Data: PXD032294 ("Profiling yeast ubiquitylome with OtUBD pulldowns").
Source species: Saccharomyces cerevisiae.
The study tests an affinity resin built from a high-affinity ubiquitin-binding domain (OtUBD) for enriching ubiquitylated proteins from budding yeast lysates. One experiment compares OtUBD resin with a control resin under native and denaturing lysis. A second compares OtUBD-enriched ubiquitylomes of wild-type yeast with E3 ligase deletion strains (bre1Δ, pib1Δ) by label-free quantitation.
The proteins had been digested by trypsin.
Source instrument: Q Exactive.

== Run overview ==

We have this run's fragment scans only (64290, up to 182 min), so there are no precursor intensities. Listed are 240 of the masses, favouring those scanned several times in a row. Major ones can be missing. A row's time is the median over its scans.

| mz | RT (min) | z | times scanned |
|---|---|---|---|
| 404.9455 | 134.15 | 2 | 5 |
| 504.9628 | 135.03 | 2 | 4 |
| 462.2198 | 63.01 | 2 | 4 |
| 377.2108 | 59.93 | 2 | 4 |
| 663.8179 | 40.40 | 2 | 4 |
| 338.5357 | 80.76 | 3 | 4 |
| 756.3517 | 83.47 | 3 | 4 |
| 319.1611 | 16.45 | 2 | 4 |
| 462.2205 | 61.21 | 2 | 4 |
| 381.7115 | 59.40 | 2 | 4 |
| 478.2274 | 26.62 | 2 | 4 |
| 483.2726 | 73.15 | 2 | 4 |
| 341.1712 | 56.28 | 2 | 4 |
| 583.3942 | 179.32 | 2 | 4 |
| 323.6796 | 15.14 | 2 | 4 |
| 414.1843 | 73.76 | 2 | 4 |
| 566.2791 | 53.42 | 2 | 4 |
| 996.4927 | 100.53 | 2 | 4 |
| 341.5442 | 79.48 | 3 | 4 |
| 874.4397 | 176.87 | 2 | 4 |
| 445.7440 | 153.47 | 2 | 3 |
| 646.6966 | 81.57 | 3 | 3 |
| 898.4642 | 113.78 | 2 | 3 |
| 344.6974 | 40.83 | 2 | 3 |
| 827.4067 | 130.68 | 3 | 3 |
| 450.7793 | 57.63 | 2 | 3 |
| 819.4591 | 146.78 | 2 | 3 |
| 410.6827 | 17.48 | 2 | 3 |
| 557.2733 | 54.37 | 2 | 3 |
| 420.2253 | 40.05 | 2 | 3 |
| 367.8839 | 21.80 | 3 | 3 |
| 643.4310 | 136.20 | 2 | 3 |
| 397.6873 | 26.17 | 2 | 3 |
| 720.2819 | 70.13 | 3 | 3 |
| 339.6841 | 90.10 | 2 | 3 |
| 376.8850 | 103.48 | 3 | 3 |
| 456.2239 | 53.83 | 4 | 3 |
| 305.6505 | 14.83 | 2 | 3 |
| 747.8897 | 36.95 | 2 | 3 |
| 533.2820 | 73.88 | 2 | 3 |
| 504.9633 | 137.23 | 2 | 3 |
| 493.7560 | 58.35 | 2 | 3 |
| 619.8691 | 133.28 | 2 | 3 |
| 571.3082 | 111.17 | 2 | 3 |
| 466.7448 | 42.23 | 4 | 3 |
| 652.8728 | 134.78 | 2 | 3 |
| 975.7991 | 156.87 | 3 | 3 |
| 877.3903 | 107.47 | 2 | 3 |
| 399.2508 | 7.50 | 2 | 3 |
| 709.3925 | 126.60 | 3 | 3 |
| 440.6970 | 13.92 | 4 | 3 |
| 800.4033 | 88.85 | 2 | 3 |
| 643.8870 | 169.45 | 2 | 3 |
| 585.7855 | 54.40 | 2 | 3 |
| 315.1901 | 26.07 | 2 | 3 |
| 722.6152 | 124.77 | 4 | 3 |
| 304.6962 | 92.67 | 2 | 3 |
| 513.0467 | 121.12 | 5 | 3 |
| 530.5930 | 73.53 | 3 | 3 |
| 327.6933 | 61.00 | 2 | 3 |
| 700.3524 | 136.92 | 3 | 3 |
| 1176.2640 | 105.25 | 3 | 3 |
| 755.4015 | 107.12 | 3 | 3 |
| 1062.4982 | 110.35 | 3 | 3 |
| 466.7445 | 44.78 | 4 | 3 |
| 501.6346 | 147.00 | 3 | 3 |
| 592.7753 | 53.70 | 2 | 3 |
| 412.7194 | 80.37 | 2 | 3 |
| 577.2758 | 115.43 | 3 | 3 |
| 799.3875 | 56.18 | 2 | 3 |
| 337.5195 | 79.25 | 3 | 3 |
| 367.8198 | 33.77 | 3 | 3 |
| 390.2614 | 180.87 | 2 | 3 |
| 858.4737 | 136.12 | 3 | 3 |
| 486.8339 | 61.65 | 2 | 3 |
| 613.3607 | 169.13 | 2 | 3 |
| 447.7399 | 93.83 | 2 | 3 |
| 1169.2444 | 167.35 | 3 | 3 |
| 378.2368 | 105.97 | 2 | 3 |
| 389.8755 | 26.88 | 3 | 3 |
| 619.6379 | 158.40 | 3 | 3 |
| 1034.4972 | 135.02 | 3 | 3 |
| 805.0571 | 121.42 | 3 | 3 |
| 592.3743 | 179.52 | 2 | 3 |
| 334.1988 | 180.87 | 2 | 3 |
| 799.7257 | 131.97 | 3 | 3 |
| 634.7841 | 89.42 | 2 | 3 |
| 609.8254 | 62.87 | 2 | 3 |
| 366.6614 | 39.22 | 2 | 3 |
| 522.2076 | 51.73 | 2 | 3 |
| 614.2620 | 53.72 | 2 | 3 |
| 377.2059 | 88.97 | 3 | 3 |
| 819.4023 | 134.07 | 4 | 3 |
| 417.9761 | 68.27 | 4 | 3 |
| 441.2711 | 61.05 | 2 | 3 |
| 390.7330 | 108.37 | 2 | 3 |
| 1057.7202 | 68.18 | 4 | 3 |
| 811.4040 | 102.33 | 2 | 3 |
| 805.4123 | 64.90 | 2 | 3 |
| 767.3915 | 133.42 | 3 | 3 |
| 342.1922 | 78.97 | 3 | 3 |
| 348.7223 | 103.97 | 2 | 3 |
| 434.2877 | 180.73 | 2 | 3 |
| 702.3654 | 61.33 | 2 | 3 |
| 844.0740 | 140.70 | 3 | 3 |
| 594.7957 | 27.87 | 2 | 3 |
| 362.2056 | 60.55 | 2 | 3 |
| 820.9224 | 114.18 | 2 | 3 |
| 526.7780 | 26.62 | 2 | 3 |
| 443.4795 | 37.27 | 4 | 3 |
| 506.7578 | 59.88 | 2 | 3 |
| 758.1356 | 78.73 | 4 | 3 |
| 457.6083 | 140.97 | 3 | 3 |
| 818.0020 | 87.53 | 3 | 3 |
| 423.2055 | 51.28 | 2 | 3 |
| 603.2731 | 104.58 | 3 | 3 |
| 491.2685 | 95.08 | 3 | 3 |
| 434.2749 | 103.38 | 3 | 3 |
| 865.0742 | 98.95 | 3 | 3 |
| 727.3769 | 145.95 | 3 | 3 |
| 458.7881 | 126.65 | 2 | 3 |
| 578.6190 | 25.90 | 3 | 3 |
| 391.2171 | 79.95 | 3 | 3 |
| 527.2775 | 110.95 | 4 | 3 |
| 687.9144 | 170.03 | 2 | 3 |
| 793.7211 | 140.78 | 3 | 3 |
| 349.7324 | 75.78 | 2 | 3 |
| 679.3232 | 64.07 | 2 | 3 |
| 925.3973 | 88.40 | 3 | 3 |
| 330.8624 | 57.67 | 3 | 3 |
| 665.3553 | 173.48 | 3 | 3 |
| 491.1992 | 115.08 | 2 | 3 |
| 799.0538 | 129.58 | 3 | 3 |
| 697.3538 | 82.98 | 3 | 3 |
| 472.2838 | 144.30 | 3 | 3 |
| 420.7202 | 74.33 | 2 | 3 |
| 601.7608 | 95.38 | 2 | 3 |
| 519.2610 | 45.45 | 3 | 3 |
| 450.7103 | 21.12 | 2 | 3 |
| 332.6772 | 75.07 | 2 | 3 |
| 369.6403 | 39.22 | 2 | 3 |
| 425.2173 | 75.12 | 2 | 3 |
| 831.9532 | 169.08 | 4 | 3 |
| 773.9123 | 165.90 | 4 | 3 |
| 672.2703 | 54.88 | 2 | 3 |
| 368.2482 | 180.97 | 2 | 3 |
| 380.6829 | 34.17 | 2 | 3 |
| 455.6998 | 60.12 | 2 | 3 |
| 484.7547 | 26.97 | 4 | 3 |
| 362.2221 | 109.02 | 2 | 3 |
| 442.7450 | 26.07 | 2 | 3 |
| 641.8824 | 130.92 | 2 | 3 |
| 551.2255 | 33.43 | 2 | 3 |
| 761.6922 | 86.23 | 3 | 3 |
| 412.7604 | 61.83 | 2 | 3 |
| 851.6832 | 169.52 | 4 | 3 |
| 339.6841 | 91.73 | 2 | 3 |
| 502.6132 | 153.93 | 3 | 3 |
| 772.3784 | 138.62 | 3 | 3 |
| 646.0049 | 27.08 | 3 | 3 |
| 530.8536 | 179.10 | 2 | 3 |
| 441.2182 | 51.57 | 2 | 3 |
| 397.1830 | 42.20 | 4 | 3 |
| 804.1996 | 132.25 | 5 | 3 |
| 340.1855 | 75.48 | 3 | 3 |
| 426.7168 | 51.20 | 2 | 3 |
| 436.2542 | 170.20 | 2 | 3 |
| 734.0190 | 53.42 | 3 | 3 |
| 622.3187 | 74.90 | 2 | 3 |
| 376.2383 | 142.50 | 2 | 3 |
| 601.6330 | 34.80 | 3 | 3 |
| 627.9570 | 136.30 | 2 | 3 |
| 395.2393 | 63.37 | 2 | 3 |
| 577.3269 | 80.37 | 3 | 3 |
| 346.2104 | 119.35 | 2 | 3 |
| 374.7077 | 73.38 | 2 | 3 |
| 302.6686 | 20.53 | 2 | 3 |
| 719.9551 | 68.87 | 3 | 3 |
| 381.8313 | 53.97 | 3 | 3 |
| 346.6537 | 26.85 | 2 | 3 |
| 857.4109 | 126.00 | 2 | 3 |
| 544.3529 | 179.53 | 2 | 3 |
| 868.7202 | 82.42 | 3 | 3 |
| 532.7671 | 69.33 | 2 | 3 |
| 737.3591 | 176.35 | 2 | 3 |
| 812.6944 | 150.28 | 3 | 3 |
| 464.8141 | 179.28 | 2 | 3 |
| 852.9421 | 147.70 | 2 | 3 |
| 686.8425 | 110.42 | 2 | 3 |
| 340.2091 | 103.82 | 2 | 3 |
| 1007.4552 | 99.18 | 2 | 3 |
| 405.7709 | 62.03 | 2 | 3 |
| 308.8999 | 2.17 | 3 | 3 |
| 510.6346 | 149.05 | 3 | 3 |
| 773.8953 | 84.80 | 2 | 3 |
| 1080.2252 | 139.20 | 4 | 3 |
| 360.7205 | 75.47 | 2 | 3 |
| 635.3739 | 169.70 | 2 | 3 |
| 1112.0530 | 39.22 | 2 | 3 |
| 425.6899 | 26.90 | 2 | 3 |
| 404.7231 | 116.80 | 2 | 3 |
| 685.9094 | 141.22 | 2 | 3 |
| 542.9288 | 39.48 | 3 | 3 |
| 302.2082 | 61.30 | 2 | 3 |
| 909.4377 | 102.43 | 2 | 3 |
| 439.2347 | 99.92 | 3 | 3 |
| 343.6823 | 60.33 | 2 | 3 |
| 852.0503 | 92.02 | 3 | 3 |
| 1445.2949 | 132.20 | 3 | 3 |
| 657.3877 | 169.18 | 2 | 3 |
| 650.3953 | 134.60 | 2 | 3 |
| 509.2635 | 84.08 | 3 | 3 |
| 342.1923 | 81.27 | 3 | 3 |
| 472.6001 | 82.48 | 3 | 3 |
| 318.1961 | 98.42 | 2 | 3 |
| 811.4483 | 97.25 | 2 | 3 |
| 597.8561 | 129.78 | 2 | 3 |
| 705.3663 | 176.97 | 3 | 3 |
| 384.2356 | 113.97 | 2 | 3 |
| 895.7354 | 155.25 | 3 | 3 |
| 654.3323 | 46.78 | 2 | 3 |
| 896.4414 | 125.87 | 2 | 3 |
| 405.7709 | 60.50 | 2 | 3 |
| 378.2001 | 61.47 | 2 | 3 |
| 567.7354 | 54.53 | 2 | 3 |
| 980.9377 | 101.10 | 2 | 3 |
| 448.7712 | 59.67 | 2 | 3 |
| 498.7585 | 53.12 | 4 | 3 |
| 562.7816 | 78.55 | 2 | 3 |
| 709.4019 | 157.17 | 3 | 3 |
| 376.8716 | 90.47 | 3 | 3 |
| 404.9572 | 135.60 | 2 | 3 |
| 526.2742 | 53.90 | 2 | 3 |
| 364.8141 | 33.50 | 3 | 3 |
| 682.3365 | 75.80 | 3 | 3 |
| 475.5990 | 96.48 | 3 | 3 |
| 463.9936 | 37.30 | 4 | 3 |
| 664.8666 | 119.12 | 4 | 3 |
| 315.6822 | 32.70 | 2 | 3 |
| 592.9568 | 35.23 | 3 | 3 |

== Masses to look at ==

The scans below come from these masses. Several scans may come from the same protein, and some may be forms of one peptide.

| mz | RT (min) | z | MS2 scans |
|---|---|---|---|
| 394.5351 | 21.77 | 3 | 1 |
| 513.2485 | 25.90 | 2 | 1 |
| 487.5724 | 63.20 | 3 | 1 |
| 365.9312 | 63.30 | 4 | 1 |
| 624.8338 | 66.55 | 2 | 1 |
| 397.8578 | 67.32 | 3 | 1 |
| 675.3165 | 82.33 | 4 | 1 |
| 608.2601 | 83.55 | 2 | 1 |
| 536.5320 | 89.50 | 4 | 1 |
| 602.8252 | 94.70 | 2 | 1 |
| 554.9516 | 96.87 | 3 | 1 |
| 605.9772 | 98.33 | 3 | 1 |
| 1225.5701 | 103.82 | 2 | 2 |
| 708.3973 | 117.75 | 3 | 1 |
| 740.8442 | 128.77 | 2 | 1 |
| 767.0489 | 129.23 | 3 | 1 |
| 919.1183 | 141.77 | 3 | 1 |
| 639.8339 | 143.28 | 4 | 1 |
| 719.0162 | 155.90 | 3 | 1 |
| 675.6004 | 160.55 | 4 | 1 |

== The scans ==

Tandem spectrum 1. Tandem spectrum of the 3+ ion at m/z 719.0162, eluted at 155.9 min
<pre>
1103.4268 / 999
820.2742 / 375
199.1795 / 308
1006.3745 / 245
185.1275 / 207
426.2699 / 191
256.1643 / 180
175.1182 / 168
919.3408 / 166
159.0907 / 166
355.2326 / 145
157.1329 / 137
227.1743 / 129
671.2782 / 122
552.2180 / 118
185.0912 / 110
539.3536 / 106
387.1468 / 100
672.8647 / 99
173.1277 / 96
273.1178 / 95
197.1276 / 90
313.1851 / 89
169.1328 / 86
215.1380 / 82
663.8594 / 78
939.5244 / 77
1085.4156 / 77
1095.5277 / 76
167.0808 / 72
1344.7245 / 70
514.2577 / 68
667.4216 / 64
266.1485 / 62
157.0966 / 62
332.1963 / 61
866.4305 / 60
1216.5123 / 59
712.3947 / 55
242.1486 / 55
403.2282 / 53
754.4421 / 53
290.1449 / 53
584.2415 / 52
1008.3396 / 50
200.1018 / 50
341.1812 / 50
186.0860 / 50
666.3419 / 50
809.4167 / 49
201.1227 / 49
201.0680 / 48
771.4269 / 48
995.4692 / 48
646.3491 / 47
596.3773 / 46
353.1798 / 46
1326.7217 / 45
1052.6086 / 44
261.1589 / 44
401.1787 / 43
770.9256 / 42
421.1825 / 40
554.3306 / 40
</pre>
Rank 1: LIQALGASGQLPSVC(+45.99)SYMDR (confidence 60%); else IIQALGASGQLPSVC(+45.99)SYMDR (confidence 35%)
Leucine and isoleucine cannot be told apart here.
Source protein: S-adenosylmethionine permease SAM3 (SAM3, Q08986)
Peak assignments (best match):
157.0966 int PS-CO
157.1329 int AL-CO
167.0808 int PS-H2O
175.1182 y1
185.0912 int PS
185.1275 int AL
186.0860 int GQ
199.1795 a2
200.1018 int QA
227.1743 b2
242.1486 int IQ
273.1178 y2-NH3
290.1449 y2
313.1851 int IQA
355.2326 b3
421.1825 y3
426.2699 b4
539.3536 b5
552.2180 y9^2+
584.2415 y4
596.3773 b6
671.2782 y5
754.4421 b8
820.2742 y6
919.3408 y7
939.5244 b10
1006.3745 y8
1052.6086 b11
1085.4156 y9-H2O
1103.4268 y9
1216.5123 y10

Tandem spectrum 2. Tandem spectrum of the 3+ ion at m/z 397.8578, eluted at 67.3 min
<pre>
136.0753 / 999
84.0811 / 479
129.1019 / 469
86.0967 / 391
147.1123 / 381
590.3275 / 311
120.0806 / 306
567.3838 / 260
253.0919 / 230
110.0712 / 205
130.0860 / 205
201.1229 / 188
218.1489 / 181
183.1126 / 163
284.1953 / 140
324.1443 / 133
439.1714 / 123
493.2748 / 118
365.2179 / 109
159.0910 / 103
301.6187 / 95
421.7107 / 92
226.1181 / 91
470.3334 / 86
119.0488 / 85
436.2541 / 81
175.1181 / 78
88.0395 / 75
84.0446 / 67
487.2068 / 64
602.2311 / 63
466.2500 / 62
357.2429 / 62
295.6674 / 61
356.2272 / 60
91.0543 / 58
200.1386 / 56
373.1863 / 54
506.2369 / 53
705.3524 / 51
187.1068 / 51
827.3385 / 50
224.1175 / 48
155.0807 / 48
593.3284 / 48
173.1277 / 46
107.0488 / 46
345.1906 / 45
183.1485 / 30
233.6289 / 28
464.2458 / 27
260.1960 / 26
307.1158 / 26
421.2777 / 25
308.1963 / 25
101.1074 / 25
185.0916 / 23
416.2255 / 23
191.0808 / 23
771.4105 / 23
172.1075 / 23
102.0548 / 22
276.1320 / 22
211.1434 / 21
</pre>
Rank 1: YWHDPGAFAK (confidence 99%)
Source protein: S-adenosylmethionine permease SAM3 (SAM3, Q08986)
Peak assignments:
84.0811 imm(K-NH3)
88.0395 imm(D)
101.1074 imm(K)
110.0712 imm(H)
120.0806 imm(F)
129.1019 y1-H2O
130.0860 y1-NH3
136.0753 imm(Y)
147.1123 y1
155.0807 int PG
159.0910 imm(W)
183.1126 y3^2+
200.1386 y2-H2O
201.1229 y2-NH3
218.1489 y2
226.1181 int PGA
253.0919 int HD
276.1320 int GAF
295.6674 y6^2+
301.6187 b4^2+
324.1443 int WH
365.2179 y3
373.1863 int PGAF
421.7107 y8^2+
436.2541 y4
439.1714 int WHD
487.2068 b3
493.2748 y5
506.2369 y9-NH3^2+
590.3275 y6
602.2311 b4
705.3524 y7
827.3385 b7

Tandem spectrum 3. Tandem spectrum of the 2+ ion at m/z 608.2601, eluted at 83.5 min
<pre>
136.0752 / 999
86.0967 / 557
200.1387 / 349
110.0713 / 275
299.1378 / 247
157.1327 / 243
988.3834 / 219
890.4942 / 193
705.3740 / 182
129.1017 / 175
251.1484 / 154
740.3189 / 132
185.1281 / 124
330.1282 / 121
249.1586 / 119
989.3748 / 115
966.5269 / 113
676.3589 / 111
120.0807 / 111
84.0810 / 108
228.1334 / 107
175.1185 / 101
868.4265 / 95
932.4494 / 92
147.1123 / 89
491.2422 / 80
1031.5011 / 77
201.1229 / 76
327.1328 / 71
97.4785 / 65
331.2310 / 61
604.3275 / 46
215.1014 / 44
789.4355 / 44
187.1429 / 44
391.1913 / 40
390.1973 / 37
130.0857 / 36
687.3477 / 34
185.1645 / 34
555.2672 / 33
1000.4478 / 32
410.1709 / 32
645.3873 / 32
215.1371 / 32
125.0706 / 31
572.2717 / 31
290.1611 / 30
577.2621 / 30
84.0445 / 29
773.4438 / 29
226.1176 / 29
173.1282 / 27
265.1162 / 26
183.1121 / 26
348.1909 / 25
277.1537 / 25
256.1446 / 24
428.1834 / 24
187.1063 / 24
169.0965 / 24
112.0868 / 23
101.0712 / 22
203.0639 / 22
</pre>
Rank 1: NIC(+45.99)VYADESR (confidence 98%)
Source protein: Long-chain-fatty-acid--CoA ligase 3 (FAA3, P39002)
Peak assignments:
84.0445 imm(E-H2O)
86.0967 imm(L/I)
112.0868 imm(R-NH3)
136.0752 imm(Y)
175.1185 y1
200.1387 a2
228.1334 b2
391.1913 y3
740.3189 y6
988.3834 y8

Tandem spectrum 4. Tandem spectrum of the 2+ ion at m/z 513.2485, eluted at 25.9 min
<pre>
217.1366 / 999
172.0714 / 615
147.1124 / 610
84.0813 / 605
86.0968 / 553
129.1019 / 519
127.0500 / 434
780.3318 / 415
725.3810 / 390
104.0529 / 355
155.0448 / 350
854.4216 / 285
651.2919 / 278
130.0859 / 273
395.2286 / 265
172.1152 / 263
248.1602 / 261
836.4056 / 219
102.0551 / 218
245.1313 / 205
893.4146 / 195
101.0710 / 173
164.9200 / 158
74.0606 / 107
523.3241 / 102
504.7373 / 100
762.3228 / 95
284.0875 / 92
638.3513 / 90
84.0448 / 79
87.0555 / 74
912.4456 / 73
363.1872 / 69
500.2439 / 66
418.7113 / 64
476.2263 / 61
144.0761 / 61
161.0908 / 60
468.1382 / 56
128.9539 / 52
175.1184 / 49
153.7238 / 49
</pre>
Rank 1: GNESDKFTK (confidence 99%)
Source protein: S-adenosylmethionine permease SAM3 (SAM3, Q08986)
Peak assignments:
74.0606 imm(T)
84.0448 imm(E-H2O)
84.0813 imm(K-NH3)
87.0555 imm(N)
102.0551 imm(E)
129.1019 y1-H2O
130.0859 y1-NH3
144.0761 a2
147.1124 y1
155.0448 b2-NH3
172.0714 b2
248.1602 y2
284.0875 b3-NH3
395.2286 y3
418.7113 y7-H2O^2+
476.2263 y8-NH3^2+
504.7373 prec-NH3^2+
523.3241 y4
638.3513 y5
725.3810 y6
836.4056 y7-H2O
854.4216 y7

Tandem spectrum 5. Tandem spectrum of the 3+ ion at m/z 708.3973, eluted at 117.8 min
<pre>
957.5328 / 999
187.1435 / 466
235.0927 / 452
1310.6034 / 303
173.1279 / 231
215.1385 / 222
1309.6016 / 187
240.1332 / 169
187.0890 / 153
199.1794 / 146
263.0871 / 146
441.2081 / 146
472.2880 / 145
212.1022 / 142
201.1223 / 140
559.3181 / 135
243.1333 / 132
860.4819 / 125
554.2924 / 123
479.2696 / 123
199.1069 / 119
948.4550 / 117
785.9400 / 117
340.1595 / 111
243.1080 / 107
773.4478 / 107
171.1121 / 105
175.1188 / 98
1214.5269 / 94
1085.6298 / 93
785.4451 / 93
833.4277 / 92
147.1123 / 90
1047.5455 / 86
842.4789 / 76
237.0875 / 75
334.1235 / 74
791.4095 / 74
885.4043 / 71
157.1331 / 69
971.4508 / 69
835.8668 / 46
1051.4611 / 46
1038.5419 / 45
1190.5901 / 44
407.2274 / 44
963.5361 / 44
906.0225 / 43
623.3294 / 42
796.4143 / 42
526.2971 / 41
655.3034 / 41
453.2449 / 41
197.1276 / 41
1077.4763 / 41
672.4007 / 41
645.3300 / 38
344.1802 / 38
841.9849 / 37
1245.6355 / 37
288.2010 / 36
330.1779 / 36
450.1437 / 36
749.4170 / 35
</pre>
Rank 1: TPNQIIELEKPSTLSPLSR (confidence 99%)
Source protein: Protein STE5 (STE5, P32917)
Peak assignments:
171.1121 a2
175.1188 y1
199.1069 b2
340.1595 int PNQ
441.2081 b4
453.2449 int PNQI
472.2880 y4
479.2696 y9^2+
526.2971 a5
554.2924 b5
559.3181 y5
672.4007 y6
773.4478 y7
785.4451 y14^2+
785.9400 y14^2+ isotope
796.4143 b7
841.9849 y15^2+
842.4789 y8-H2O
860.4819 y8
906.0225 y16^2+
957.5328 y9
1038.5419 b9
1085.6298 y10

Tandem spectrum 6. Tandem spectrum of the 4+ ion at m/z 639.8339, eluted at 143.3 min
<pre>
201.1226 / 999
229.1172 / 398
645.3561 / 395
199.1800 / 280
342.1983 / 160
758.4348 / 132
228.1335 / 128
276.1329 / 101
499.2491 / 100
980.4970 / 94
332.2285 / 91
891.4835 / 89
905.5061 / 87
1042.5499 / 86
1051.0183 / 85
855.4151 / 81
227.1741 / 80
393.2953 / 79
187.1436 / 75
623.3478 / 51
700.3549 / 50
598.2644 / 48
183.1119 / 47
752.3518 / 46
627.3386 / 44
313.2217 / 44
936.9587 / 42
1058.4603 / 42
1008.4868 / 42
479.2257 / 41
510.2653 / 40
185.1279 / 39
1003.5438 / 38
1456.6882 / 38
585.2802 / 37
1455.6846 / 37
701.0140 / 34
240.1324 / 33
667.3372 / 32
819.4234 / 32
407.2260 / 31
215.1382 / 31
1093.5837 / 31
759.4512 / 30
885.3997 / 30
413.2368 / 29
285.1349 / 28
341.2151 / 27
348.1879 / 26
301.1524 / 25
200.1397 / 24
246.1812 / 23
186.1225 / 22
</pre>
Rank 1: DIIIGGLYGHMNIDHFIPTDGKK isolated at M+2 (confidence 90%)
Source protein: Endopolyphosphatase (PPN1, Q04119)
Peak assignments:
186.1225 int GK
199.1800 int II-CO
200.1397 int NI-CO
201.1226 a2
227.1741 int II
228.1335 int NI
229.1172 b2
285.1349 int HF
332.2285 y3
341.2151 int IIGG
342.1983 b3
348.1879 y9^3+
499.2491 int PTDGK
627.3386 y6-H2O
645.3561 y6
758.4348 y7
855.4151 y15^2+
905.5061 y8
936.9587 y16^2+
1042.5499 y9

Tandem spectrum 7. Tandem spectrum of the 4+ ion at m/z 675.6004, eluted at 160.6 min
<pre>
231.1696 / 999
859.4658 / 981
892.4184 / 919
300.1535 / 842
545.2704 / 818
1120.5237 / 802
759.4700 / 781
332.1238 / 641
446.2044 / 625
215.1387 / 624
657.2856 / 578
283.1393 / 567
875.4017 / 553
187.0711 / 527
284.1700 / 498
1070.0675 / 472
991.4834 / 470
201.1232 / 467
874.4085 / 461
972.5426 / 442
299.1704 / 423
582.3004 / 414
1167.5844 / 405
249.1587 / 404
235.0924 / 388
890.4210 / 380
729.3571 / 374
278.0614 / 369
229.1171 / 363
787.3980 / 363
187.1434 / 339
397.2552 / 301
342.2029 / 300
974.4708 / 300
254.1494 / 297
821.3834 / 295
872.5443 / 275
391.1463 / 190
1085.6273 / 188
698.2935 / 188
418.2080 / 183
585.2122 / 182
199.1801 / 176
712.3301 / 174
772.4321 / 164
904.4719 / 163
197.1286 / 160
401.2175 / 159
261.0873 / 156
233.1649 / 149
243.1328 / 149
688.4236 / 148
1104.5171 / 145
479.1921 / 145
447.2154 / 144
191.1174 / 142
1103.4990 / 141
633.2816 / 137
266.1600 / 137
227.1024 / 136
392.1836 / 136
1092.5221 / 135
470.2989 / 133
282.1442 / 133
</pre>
Rank 1: AVQC(+45.99)IPENDELKDILISDFLIHK (confidence 90%)
Source protein: Protein STE5 (STE5, P32917)
Peak assignments:
266.1600 y2-H2O
282.1442 b3-NH3
284.1700 y2
299.1704 b3
397.2552 y3
772.4321 y6
859.4658 y7
972.5426 y8
1070.0675 y18^2+
1085.6273 y9

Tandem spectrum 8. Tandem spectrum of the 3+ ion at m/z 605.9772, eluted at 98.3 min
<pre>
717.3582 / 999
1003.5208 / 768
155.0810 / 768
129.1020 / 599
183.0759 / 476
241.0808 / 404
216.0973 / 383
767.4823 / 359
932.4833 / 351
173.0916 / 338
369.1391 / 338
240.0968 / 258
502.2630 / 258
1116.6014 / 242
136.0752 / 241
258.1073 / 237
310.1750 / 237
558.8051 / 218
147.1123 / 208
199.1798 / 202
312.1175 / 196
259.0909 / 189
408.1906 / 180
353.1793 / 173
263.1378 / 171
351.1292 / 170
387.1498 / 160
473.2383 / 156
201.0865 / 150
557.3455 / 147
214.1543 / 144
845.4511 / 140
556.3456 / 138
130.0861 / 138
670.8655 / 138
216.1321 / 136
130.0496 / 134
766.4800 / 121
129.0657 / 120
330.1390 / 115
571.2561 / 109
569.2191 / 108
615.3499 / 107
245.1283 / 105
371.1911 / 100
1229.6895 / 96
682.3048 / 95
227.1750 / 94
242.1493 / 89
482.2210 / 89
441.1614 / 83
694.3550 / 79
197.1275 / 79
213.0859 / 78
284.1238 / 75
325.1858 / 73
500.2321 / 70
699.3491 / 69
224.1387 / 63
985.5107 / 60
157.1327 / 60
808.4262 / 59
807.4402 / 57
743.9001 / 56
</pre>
Rank 1: EAEEQLIASKPFYYK (confidence 99%)
Source protein: S-adenosylmethionine permease SAM3 (SAM3, Q08986)
Peak assignments:
129.1020 y1-H2O
130.0861 y1-NH3
136.0752 imm(Y)
147.1123 y1
173.0916 a2
183.0759 b2-H2O
199.1798 int LI-CO
201.0865 b2
214.1543 int QL-CO
216.1321 int SK
227.1750 int LI
240.0968 int EQ-H2O
241.0808 int EE-H2O
242.1493 int QL
245.1283 int PF
258.1073 int EQ
259.0909 int EE
310.1750 y2
312.1175 b3-H2O
353.1793 int EQL-H2O
369.1391 int EEQ-H2O
371.1911 int EQL
387.1498 int EEQ
408.1906 int PFY
441.1614 b4-H2O
473.2383 y3
500.2321 int EEQL
502.2630 y8^2+
558.8051 y9^2+
569.2191 b5-H2O
571.2561 int PFYY
615.3499 y10^2+
670.8655 y11-NH3^2+
682.3048 b6-H2O
717.3582 y5
743.9001 y12^2+
808.4262 y13^2+
845.4511 y6
932.4833 y7
985.5107 y8-H2O
1003.5208 y8
1116.6014 y9
1229.6895 y10

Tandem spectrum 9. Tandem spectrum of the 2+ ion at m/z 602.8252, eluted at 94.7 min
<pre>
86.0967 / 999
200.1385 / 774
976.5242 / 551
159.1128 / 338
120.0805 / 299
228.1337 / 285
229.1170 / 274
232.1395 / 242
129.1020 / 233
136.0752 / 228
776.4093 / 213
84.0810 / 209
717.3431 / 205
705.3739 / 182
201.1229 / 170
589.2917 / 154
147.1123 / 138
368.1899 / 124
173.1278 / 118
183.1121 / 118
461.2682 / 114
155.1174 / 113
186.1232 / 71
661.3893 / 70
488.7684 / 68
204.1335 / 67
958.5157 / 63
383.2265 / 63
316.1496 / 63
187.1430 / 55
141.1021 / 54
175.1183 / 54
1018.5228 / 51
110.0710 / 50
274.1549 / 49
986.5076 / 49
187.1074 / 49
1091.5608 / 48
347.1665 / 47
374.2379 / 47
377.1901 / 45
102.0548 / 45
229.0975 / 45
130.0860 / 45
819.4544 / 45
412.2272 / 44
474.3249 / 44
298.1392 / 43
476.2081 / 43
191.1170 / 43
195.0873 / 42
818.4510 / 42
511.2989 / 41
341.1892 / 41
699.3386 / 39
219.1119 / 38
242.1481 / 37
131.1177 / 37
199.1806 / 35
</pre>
Rank 1: IDSLDSISNLK (confidence 99%)
Source protein: Protein STE5 (STE5, P32917)
Peak assignments:
84.0810 imm(K-NH3)
86.0967 imm(L/I)
129.1020 y1-H2O
130.0860 y1-NH3
147.1123 y1
201.1229 a2
229.1170 b2
298.1392 b3-H2O
316.1496 b3
374.2379 y3
461.2682 y4
488.7684 y9^2+
661.3893 y6
776.4093 y7
958.5157 y9-H2O
976.5242 y9
1091.5608 y10

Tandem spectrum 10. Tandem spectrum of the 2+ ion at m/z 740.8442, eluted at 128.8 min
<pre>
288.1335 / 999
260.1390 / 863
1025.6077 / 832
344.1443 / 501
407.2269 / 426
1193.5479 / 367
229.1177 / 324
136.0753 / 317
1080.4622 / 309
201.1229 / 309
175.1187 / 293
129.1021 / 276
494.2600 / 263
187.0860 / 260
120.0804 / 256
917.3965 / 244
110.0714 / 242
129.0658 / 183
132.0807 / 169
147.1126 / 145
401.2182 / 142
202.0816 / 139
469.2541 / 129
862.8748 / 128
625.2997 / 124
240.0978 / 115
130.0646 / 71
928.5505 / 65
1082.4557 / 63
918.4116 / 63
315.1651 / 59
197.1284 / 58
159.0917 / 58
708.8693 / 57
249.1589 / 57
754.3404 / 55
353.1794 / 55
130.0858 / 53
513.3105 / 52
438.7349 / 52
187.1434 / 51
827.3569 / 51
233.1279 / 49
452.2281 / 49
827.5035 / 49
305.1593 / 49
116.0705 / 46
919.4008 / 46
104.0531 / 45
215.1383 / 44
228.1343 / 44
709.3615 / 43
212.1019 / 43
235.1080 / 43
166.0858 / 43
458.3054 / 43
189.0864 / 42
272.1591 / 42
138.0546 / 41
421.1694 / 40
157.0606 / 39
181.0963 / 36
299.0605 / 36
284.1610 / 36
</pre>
Rank 1: TWLYYEMSPYK (confidence 99%)
Source protein: Long-chain-fatty-acid--CoA ligase 3 (FAA3, P39002)
Peak assignments:
104.0531 imm(M)
129.1021 y1-H2O
130.0858 y1-NH3
136.0753 imm(Y)
147.1126 y1
159.0917 imm(W)
260.1390 a2
288.1335 b2
401.2182 b3
407.2269 y3
494.2600 y4
625.2997 y5
754.3404 y6
917.3965 y7
1080.4622 y8
1193.5479 y9
Looks chimeric with: DLDLPTQQILVAR/2 at m/z 741.42, with y1 175.1187, b2 229.1177, b3 344.1443, y4 458.3054, y7 827.5035, y8 928.5505, y9 1025.6077

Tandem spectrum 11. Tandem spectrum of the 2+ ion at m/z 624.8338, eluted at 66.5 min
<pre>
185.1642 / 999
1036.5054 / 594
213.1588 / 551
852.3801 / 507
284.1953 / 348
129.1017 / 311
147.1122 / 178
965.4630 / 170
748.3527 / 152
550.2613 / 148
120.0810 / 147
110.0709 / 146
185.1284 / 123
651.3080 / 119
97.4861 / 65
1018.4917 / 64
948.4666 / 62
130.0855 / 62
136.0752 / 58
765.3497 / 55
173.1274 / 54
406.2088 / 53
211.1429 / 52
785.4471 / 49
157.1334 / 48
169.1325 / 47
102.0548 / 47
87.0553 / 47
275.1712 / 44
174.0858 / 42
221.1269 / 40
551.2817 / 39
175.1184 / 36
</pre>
Rank 1: VIALSNTGSMGAK (confidence 99%)
Source protein: S-adenosylmethionine permease SAM3 (SAM3, Q08986)
Peak assignments:
87.0553 imm(N)
129.1017 y1-H2O
130.0855 y1-NH3
147.1122 y1
157.1334 int IA-CO
185.1284 int IA
185.1642 a2
213.1588 b2
275.1712 y3
284.1953 b3
406.2088 y4
550.2613 y6
651.3080 y7
765.3497 y8
852.3801 y9
965.4630 y10
1018.4917 y11-H2O
1036.5054 y11

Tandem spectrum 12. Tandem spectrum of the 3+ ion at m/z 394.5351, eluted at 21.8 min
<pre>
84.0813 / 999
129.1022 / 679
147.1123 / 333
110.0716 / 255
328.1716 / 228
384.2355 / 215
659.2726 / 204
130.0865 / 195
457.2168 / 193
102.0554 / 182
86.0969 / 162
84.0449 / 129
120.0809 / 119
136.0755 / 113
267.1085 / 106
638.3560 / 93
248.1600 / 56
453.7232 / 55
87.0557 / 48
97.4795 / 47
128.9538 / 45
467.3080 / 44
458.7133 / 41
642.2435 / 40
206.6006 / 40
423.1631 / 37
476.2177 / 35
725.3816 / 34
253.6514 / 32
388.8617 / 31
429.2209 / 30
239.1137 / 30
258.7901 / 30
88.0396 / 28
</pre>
Compared with scan 4, the neutral mass is about 156.10 Da heavier. Recurring here: that scan's y1, y2, y5 and y6. Shifted by that mass: that scan's b2 to 328.1716 (b3 here).
Rank 1: RGNESDKFTK (confidence 99%)
Source protein: S-adenosylmethionine permease SAM3 (SAM3, Q08986)
Peak assignments:
84.0449 imm(E-H2O)
84.0813 imm(K-NH3)
87.0557 imm(N)
88.0396 imm(D)
102.0554 imm(E)
120.0809 imm(F)
129.1022 y1-H2O
130.0865 y1-NH3
147.1123 y1
248.1600 y2
253.6514 y4-NH3^2+
328.1716 b3
388.8617 prec-NH3^3+
429.2209 a4
457.2168 b4
458.7133 b8-H2O^2+
638.3560 y5
642.2435 b6-NH3
659.2726 b6
725.3816 y6

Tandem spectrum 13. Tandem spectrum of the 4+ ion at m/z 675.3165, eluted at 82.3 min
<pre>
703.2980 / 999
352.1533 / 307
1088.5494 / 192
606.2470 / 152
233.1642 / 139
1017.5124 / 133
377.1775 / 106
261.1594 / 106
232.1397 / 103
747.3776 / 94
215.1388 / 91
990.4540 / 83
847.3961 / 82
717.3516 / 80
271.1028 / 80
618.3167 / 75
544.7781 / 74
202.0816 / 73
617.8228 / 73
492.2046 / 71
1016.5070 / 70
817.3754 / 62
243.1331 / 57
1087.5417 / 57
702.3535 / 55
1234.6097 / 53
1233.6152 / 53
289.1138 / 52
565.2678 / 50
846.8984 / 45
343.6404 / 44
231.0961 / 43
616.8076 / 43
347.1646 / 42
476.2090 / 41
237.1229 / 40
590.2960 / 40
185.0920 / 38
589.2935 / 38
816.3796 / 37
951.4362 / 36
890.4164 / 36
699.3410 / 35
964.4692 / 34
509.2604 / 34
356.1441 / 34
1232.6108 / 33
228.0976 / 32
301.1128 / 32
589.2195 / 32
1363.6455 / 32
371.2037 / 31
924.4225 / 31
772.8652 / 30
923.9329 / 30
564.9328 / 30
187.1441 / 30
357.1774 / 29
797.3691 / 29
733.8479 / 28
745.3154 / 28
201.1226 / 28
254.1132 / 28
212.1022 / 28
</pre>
Rank 1: GNESDK(+114.04)FTKIETESTTIPNDSDR (confidence 30%); else GNESDKFTK(+114.04)IETESTTIPNDSDR (confidence 5%)
The fragments leave the site open.
Source protein: S-adenosylmethionine permease SAM3 (SAM3, Q08986), if the peptide is right
Peak assignments (best match):
301.1128 b3
343.6404 y6-NH3^2+
352.1533 y6^2+
377.1775 y3
492.2046 y4
589.2195 y5-NH3
606.2470 y5
703.2980 y6
745.3154 b6
797.3691 b13^2+
816.3796 y7
1234.6097 b10
1363.6455 b11

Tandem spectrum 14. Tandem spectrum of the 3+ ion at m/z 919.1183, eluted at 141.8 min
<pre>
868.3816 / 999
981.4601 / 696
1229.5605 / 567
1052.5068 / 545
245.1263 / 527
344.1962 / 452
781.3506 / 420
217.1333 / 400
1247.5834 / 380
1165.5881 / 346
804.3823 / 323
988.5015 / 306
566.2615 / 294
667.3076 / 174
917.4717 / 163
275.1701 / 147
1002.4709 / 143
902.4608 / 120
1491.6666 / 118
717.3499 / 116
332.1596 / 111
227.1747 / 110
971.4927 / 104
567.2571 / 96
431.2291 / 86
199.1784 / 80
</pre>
Rank 1: LLSGSNSEDVSASPFVIALSNTGSM(+15.99)GAK (confidence 90%)
Source protein: S-adenosylmethionine permease SAM3 (SAM3, Q08986)
Peak assignments:
199.1784 a2
217.1333 int PF-CO
227.1747 b2
245.1263 int PF
275.1701 y3
332.1596 int SPF
344.1962 int PFV
431.2291 int SPFV
566.2615 y6
667.3076 y7
717.3499 y8-CH4SO
781.3506 y8
804.3823 y9-CH4SO
868.3816 y9
917.4717 y10-CH4SO
981.4601 y10
988.5015 y11-CH4SO
1002.4709 b10
1052.5068 y11
1165.5881 y12
1229.5605 b13-H2O
1247.5834 b13

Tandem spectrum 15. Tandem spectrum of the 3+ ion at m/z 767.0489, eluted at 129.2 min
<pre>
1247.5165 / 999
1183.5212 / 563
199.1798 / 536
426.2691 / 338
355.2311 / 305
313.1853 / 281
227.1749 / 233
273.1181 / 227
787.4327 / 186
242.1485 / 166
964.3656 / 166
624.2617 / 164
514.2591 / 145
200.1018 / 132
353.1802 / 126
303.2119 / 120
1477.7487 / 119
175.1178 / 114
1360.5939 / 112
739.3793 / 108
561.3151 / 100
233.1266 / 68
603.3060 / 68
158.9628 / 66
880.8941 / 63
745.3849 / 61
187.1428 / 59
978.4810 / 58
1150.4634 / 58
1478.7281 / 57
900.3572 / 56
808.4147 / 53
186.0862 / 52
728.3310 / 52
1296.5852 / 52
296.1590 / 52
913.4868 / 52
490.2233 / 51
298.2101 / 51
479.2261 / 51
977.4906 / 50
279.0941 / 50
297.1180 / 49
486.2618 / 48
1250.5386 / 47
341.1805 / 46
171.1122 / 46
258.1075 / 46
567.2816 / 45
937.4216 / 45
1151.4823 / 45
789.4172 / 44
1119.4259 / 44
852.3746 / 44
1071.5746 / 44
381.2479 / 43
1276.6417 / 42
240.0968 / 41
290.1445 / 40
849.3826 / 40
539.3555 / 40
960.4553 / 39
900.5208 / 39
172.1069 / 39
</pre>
Rank 1: LIQALGASGQLPSVC(+45.99)SYM(+15.99)DRK (confidence 60%); else IIQALGASGQLPSVC(+45.99)SYM(+15.99)DRK (confidence 35%)
Leucine and isoleucine cannot be told apart here.
Source protein: S-adenosylmethionine permease SAM3 (SAM3, Q08986)
Peak assignments (best match):
171.1122 int LG
172.1069 int QA-CO
186.0862 int GQ
199.1798 a2
200.1018 int QA
227.1749 b2
242.1485 int IQ
273.1181 int SGQ
303.2119 y2
313.1853 int IQA
355.2311 b3
426.2691 b4
539.3555 b5
624.2617 y10^2+
728.3310 y5
852.3746 y15^2+
880.8941 y16^2+
937.4216 y17^2+
964.3656 y7
1150.4634 y9
1183.5212 y10-CH4SO
1247.5165 y10
1360.5939 y11

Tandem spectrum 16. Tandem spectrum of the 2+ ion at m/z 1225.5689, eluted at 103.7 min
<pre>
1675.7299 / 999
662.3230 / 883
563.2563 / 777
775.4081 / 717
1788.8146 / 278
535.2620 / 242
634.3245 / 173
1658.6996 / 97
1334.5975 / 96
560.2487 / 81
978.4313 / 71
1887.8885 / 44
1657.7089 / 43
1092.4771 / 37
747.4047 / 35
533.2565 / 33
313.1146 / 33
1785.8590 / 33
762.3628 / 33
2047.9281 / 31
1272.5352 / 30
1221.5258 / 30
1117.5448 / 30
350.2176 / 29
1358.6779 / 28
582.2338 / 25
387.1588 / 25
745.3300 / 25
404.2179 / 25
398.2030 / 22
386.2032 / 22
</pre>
Rank 1: (-17.03)-QSNLHVIPEDLENSEQTEQEK (confidence 99%)
Source protein: S-adenosylmethionine permease SAM3 (SAM3, Q08986)
Peak assignments:
313.1146 b3
350.2176 int LHV
386.2032 y3-H2O
404.2179 y3
533.2565 y4
535.2620 a5
563.2563 b5
662.3230 b6
745.3300 y6-NH3
762.3628 y6
775.4081 b7
978.4313 y8
1092.4771 y9
1117.5448 y19-H2O^2+
1221.5258 y10
1334.5975 y11
1358.6779 b12
1657.7089 y14-H2O
1658.6996 y14-NH3
1675.7299 y14
1788.8146 y15
1887.8885 y16

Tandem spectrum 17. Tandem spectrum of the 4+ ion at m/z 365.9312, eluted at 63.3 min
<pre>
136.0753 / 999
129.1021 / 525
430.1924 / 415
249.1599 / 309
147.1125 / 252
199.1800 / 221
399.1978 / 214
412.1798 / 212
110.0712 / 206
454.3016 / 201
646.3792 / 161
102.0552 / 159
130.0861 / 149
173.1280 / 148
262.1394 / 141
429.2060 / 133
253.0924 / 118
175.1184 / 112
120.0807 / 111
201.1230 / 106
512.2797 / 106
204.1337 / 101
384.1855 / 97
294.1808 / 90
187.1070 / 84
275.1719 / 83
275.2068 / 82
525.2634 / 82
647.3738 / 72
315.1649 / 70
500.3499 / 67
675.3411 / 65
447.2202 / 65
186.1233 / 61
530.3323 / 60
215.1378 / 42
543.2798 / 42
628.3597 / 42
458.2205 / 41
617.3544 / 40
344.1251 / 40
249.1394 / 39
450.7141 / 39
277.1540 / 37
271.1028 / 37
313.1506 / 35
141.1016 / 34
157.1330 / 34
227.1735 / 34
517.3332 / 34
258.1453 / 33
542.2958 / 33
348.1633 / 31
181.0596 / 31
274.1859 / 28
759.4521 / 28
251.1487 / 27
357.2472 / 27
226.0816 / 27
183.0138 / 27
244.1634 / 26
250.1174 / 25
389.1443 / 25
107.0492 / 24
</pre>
Rank 1: KGEDIENYIHDK (confidence 99%)
Source protein: Long-chain-fatty-acid--CoA ligase 3 (FAA3, P39002)
Peak assignments:
102.0552 imm(E)
110.0712 imm(H)
129.1021 y1-H2O
130.0861 y1-NH3
136.0753 imm(Y)
147.1125 y1
186.1233 b2
249.1599 int YI-CO
251.1487 int IH
253.0924 int HD
262.1394 y2
277.1540 int YI
315.1649 b3
399.1978 y3
412.1798 b4-H2O
430.1924 b4
450.7141 y7-H2O^2+
512.2797 y4
525.2634 b5-H2O
543.2798 b5
675.3411 y5

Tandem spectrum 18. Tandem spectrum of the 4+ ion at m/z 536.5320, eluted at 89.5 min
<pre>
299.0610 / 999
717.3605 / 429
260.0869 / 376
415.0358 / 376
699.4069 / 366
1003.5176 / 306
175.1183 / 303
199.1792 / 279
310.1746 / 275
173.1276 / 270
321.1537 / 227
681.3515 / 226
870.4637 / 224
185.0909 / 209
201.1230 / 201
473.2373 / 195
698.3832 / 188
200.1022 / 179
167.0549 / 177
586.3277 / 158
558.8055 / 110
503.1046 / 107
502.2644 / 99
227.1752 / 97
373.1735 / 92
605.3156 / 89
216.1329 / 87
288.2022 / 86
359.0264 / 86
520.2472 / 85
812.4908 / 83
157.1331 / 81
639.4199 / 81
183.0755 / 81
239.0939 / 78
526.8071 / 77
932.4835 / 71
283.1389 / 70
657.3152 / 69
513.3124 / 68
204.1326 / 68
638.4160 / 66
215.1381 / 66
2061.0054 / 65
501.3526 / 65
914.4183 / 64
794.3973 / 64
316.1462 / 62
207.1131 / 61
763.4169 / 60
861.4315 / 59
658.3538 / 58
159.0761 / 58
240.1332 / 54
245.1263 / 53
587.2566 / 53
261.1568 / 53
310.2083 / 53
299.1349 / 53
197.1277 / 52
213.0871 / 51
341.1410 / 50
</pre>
Against scan 8, this peptide measures about 327.19 Da heavier. Recurring here: scan 8's y2, y3, y5, y7, y8, y8^2+ and y9^2+.
Rank 1: AQKEAEEQLIASKPFYYK (confidence 99%)
Source protein: S-adenosylmethionine permease SAM3 (SAM3, Q08986)
Peak assignments:
183.0755 b2-NH3
200.1022 b2
310.1746 y2
473.2373 y3
502.2644 y8^2+
558.8055 y9^2+
657.3152 b6
717.3605 y5
914.4183 b8
932.4835 y7
1003.5176 y8

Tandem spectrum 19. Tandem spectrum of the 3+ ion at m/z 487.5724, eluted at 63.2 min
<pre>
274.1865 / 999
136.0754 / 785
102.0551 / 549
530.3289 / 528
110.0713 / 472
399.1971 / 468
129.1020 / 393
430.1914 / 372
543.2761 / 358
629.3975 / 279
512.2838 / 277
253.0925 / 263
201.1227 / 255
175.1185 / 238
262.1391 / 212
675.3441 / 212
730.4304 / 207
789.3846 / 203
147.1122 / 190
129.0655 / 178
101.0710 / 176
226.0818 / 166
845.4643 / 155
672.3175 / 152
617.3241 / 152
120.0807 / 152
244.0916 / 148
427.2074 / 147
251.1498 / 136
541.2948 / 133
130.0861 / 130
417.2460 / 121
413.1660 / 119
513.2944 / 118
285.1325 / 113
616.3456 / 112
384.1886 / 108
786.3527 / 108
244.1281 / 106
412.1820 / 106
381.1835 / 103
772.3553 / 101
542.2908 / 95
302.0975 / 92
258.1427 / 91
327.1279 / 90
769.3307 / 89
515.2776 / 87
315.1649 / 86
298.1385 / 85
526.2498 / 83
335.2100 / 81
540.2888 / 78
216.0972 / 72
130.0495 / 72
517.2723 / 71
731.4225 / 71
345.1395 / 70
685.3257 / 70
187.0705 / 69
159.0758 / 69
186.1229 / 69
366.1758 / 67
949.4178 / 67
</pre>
Same neutral mass as scan 17, in a different charge state and at about the same time. The peaks in common include scan 17's b3, b4, b5, y1, y2, y3, y4 and y5.
Rank 1: KGEDIENYIHDK (confidence 99%)
Source protein: Long-chain-fatty-acid--CoA ligase 3 (FAA3, P39002)
Peak assignments:
102.0551 imm(E)
110.0713 imm(H)
129.1020 y1-H2O
130.0861 y1-NH3
136.0754 imm(Y)
147.1122 y1
159.0758 int GE-CO
186.1229 b2
187.0705 int GE
216.0972 int EN-CO
226.0818 int EN-H2O
244.0916 int EN
244.1281 y2-H2O
251.1498 int IH
253.0925 int HD
262.1391 y2
298.1385 b3-NH3
302.0975 int GED
315.1649 b3
366.1758 int IHD
381.1835 y3-H2O
399.1971 y3
412.1820 b4-H2O
413.1660 b4-NH3
430.1914 b4
512.2838 y4
515.2776 a5
526.2498 b5-NH3
543.2761 b5
672.3175 b6
675.3441 y5
769.3307 b7-NH3
772.3553 y6-NH3
786.3527 b7
789.3846 y6
949.4178 b8

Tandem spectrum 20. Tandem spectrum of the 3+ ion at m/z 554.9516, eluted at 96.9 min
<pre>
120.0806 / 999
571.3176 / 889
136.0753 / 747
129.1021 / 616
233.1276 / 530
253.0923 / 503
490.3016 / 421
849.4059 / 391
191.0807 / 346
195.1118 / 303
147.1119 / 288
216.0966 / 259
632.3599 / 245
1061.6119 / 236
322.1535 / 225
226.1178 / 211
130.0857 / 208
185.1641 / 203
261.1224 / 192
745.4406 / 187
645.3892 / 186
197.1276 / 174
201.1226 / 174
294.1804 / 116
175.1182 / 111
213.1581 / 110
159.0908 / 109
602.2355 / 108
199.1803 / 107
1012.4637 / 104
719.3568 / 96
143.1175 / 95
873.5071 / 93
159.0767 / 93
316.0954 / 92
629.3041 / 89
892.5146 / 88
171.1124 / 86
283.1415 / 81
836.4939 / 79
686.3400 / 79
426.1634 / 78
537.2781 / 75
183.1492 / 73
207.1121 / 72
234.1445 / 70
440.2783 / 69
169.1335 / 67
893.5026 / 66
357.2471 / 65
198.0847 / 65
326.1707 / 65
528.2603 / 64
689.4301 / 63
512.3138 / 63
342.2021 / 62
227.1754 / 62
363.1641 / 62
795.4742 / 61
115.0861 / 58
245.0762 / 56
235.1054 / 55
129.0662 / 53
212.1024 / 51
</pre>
Against scan 2, the neutral mass is about 471.28 Da heavier. The peaks in common include that scan's b4 and y1. Moved by the same mass: scan 2's y2 to 689.4301 (y6 here), y3 to 836.4939 (y7 here), y6 to 1061.6119 (y10 here).
Rank 1: YWHDPGAFAKPVFK (confidence 99%)
Source protein: S-adenosylmethionine permease SAM3 (SAM3, Q08986)
Peak assignments:
120.0806 imm(F)
129.1021 y1-H2O
130.0857 y1-NH3
136.0753 imm(Y)
147.1119 y1
159.0908 imm(W)
197.1276 y3^2+
226.1178 int PGA
235.1054 b3-H2O^2+
294.1804 y2
322.1535 a2
490.3016 y4
602.2355 b4
689.4301 y6
836.4939 y7
1061.6119 y10

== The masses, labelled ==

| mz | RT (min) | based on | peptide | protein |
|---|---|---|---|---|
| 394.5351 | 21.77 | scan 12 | RGNESDKFTK | SAM3 |
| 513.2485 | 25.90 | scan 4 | GNESDKFTK | SAM3 |
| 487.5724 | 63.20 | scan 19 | KGEDIENYIHDK | FAA3 |
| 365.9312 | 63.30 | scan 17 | KGEDIENYIHDK | FAA3 |
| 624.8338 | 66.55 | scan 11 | VIALSNTGSMGAK | SAM3 |
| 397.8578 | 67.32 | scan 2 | YWHDPGAFAK | SAM3 |
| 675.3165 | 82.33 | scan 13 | GNESDK(+114.04)FTKIETESTTIPNDSDR (only a guess) | SAM3, if the peptide is right |
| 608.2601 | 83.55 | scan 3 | NIC(+45.99)VYADESR | FAA3 |
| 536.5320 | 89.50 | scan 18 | AQKEAEEQLIASKPFYYK | SAM3 |
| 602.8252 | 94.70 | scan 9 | IDSLDSISNLK | STE5 |
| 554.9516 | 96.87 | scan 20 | YWHDPGAFAKPVFK | SAM3 |
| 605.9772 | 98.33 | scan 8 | EAEEQLIASKPFYYK | SAM3 |
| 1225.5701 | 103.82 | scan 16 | (-17.03)-QSNLHVIPEDLENSEQTEQEK | SAM3 |
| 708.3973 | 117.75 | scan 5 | TPNQIIELEKPSTLSPLSR | STE5 |
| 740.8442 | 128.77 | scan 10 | TWLYYEMSPYK | FAA3 |
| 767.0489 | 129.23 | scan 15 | LIQALGASGQLPSVC(+45.99)SYM(+15.99)DRK (I or L uncertain) | SAM3 |
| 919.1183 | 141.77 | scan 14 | LLSGSNSEDVSASPFVIALSNTGSM(+15.99)GAK | SAM3 |
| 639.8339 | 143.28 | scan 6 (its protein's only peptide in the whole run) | DIIIGGLYGHMNIDHFIPTDGKK isolated at M+2 | PPN1 (rests on one peptide) |
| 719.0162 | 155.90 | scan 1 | LIQALGASGQLPSVC(+45.99)SYMDR (I or L uncertain) | SAM3 |
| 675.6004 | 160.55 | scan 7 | AVQC(+45.99)IPENDELKDILISDFLIHK | STE5 |

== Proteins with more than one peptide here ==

- Scans 1, 2, 4, 8, 11, 12, 14, 15, 16, 18 and 20: 11 peptides of S-adenosylmethionine permease SAM3 (SAM3, Q08986). These scans cover residues 6-15, 43-63, 252-265, 330-357, 384-404 and 564-581 of its 587 residues. Scan 13 may belong here too.
- Scans 3, 10, 17 and 19: 3 peptides of Long-chain-fatty-acid--CoA ligase 3 (FAA3, P39002). These scans cover residues 88-98, 579-588 and 614-625 of its 694 residues.
- Scans 5, 7 and 9: 3 peptides of Protein STE5 (STE5, P32917). These scans cover residues 29-47, 236-258 and 665-675 of its 917 residues.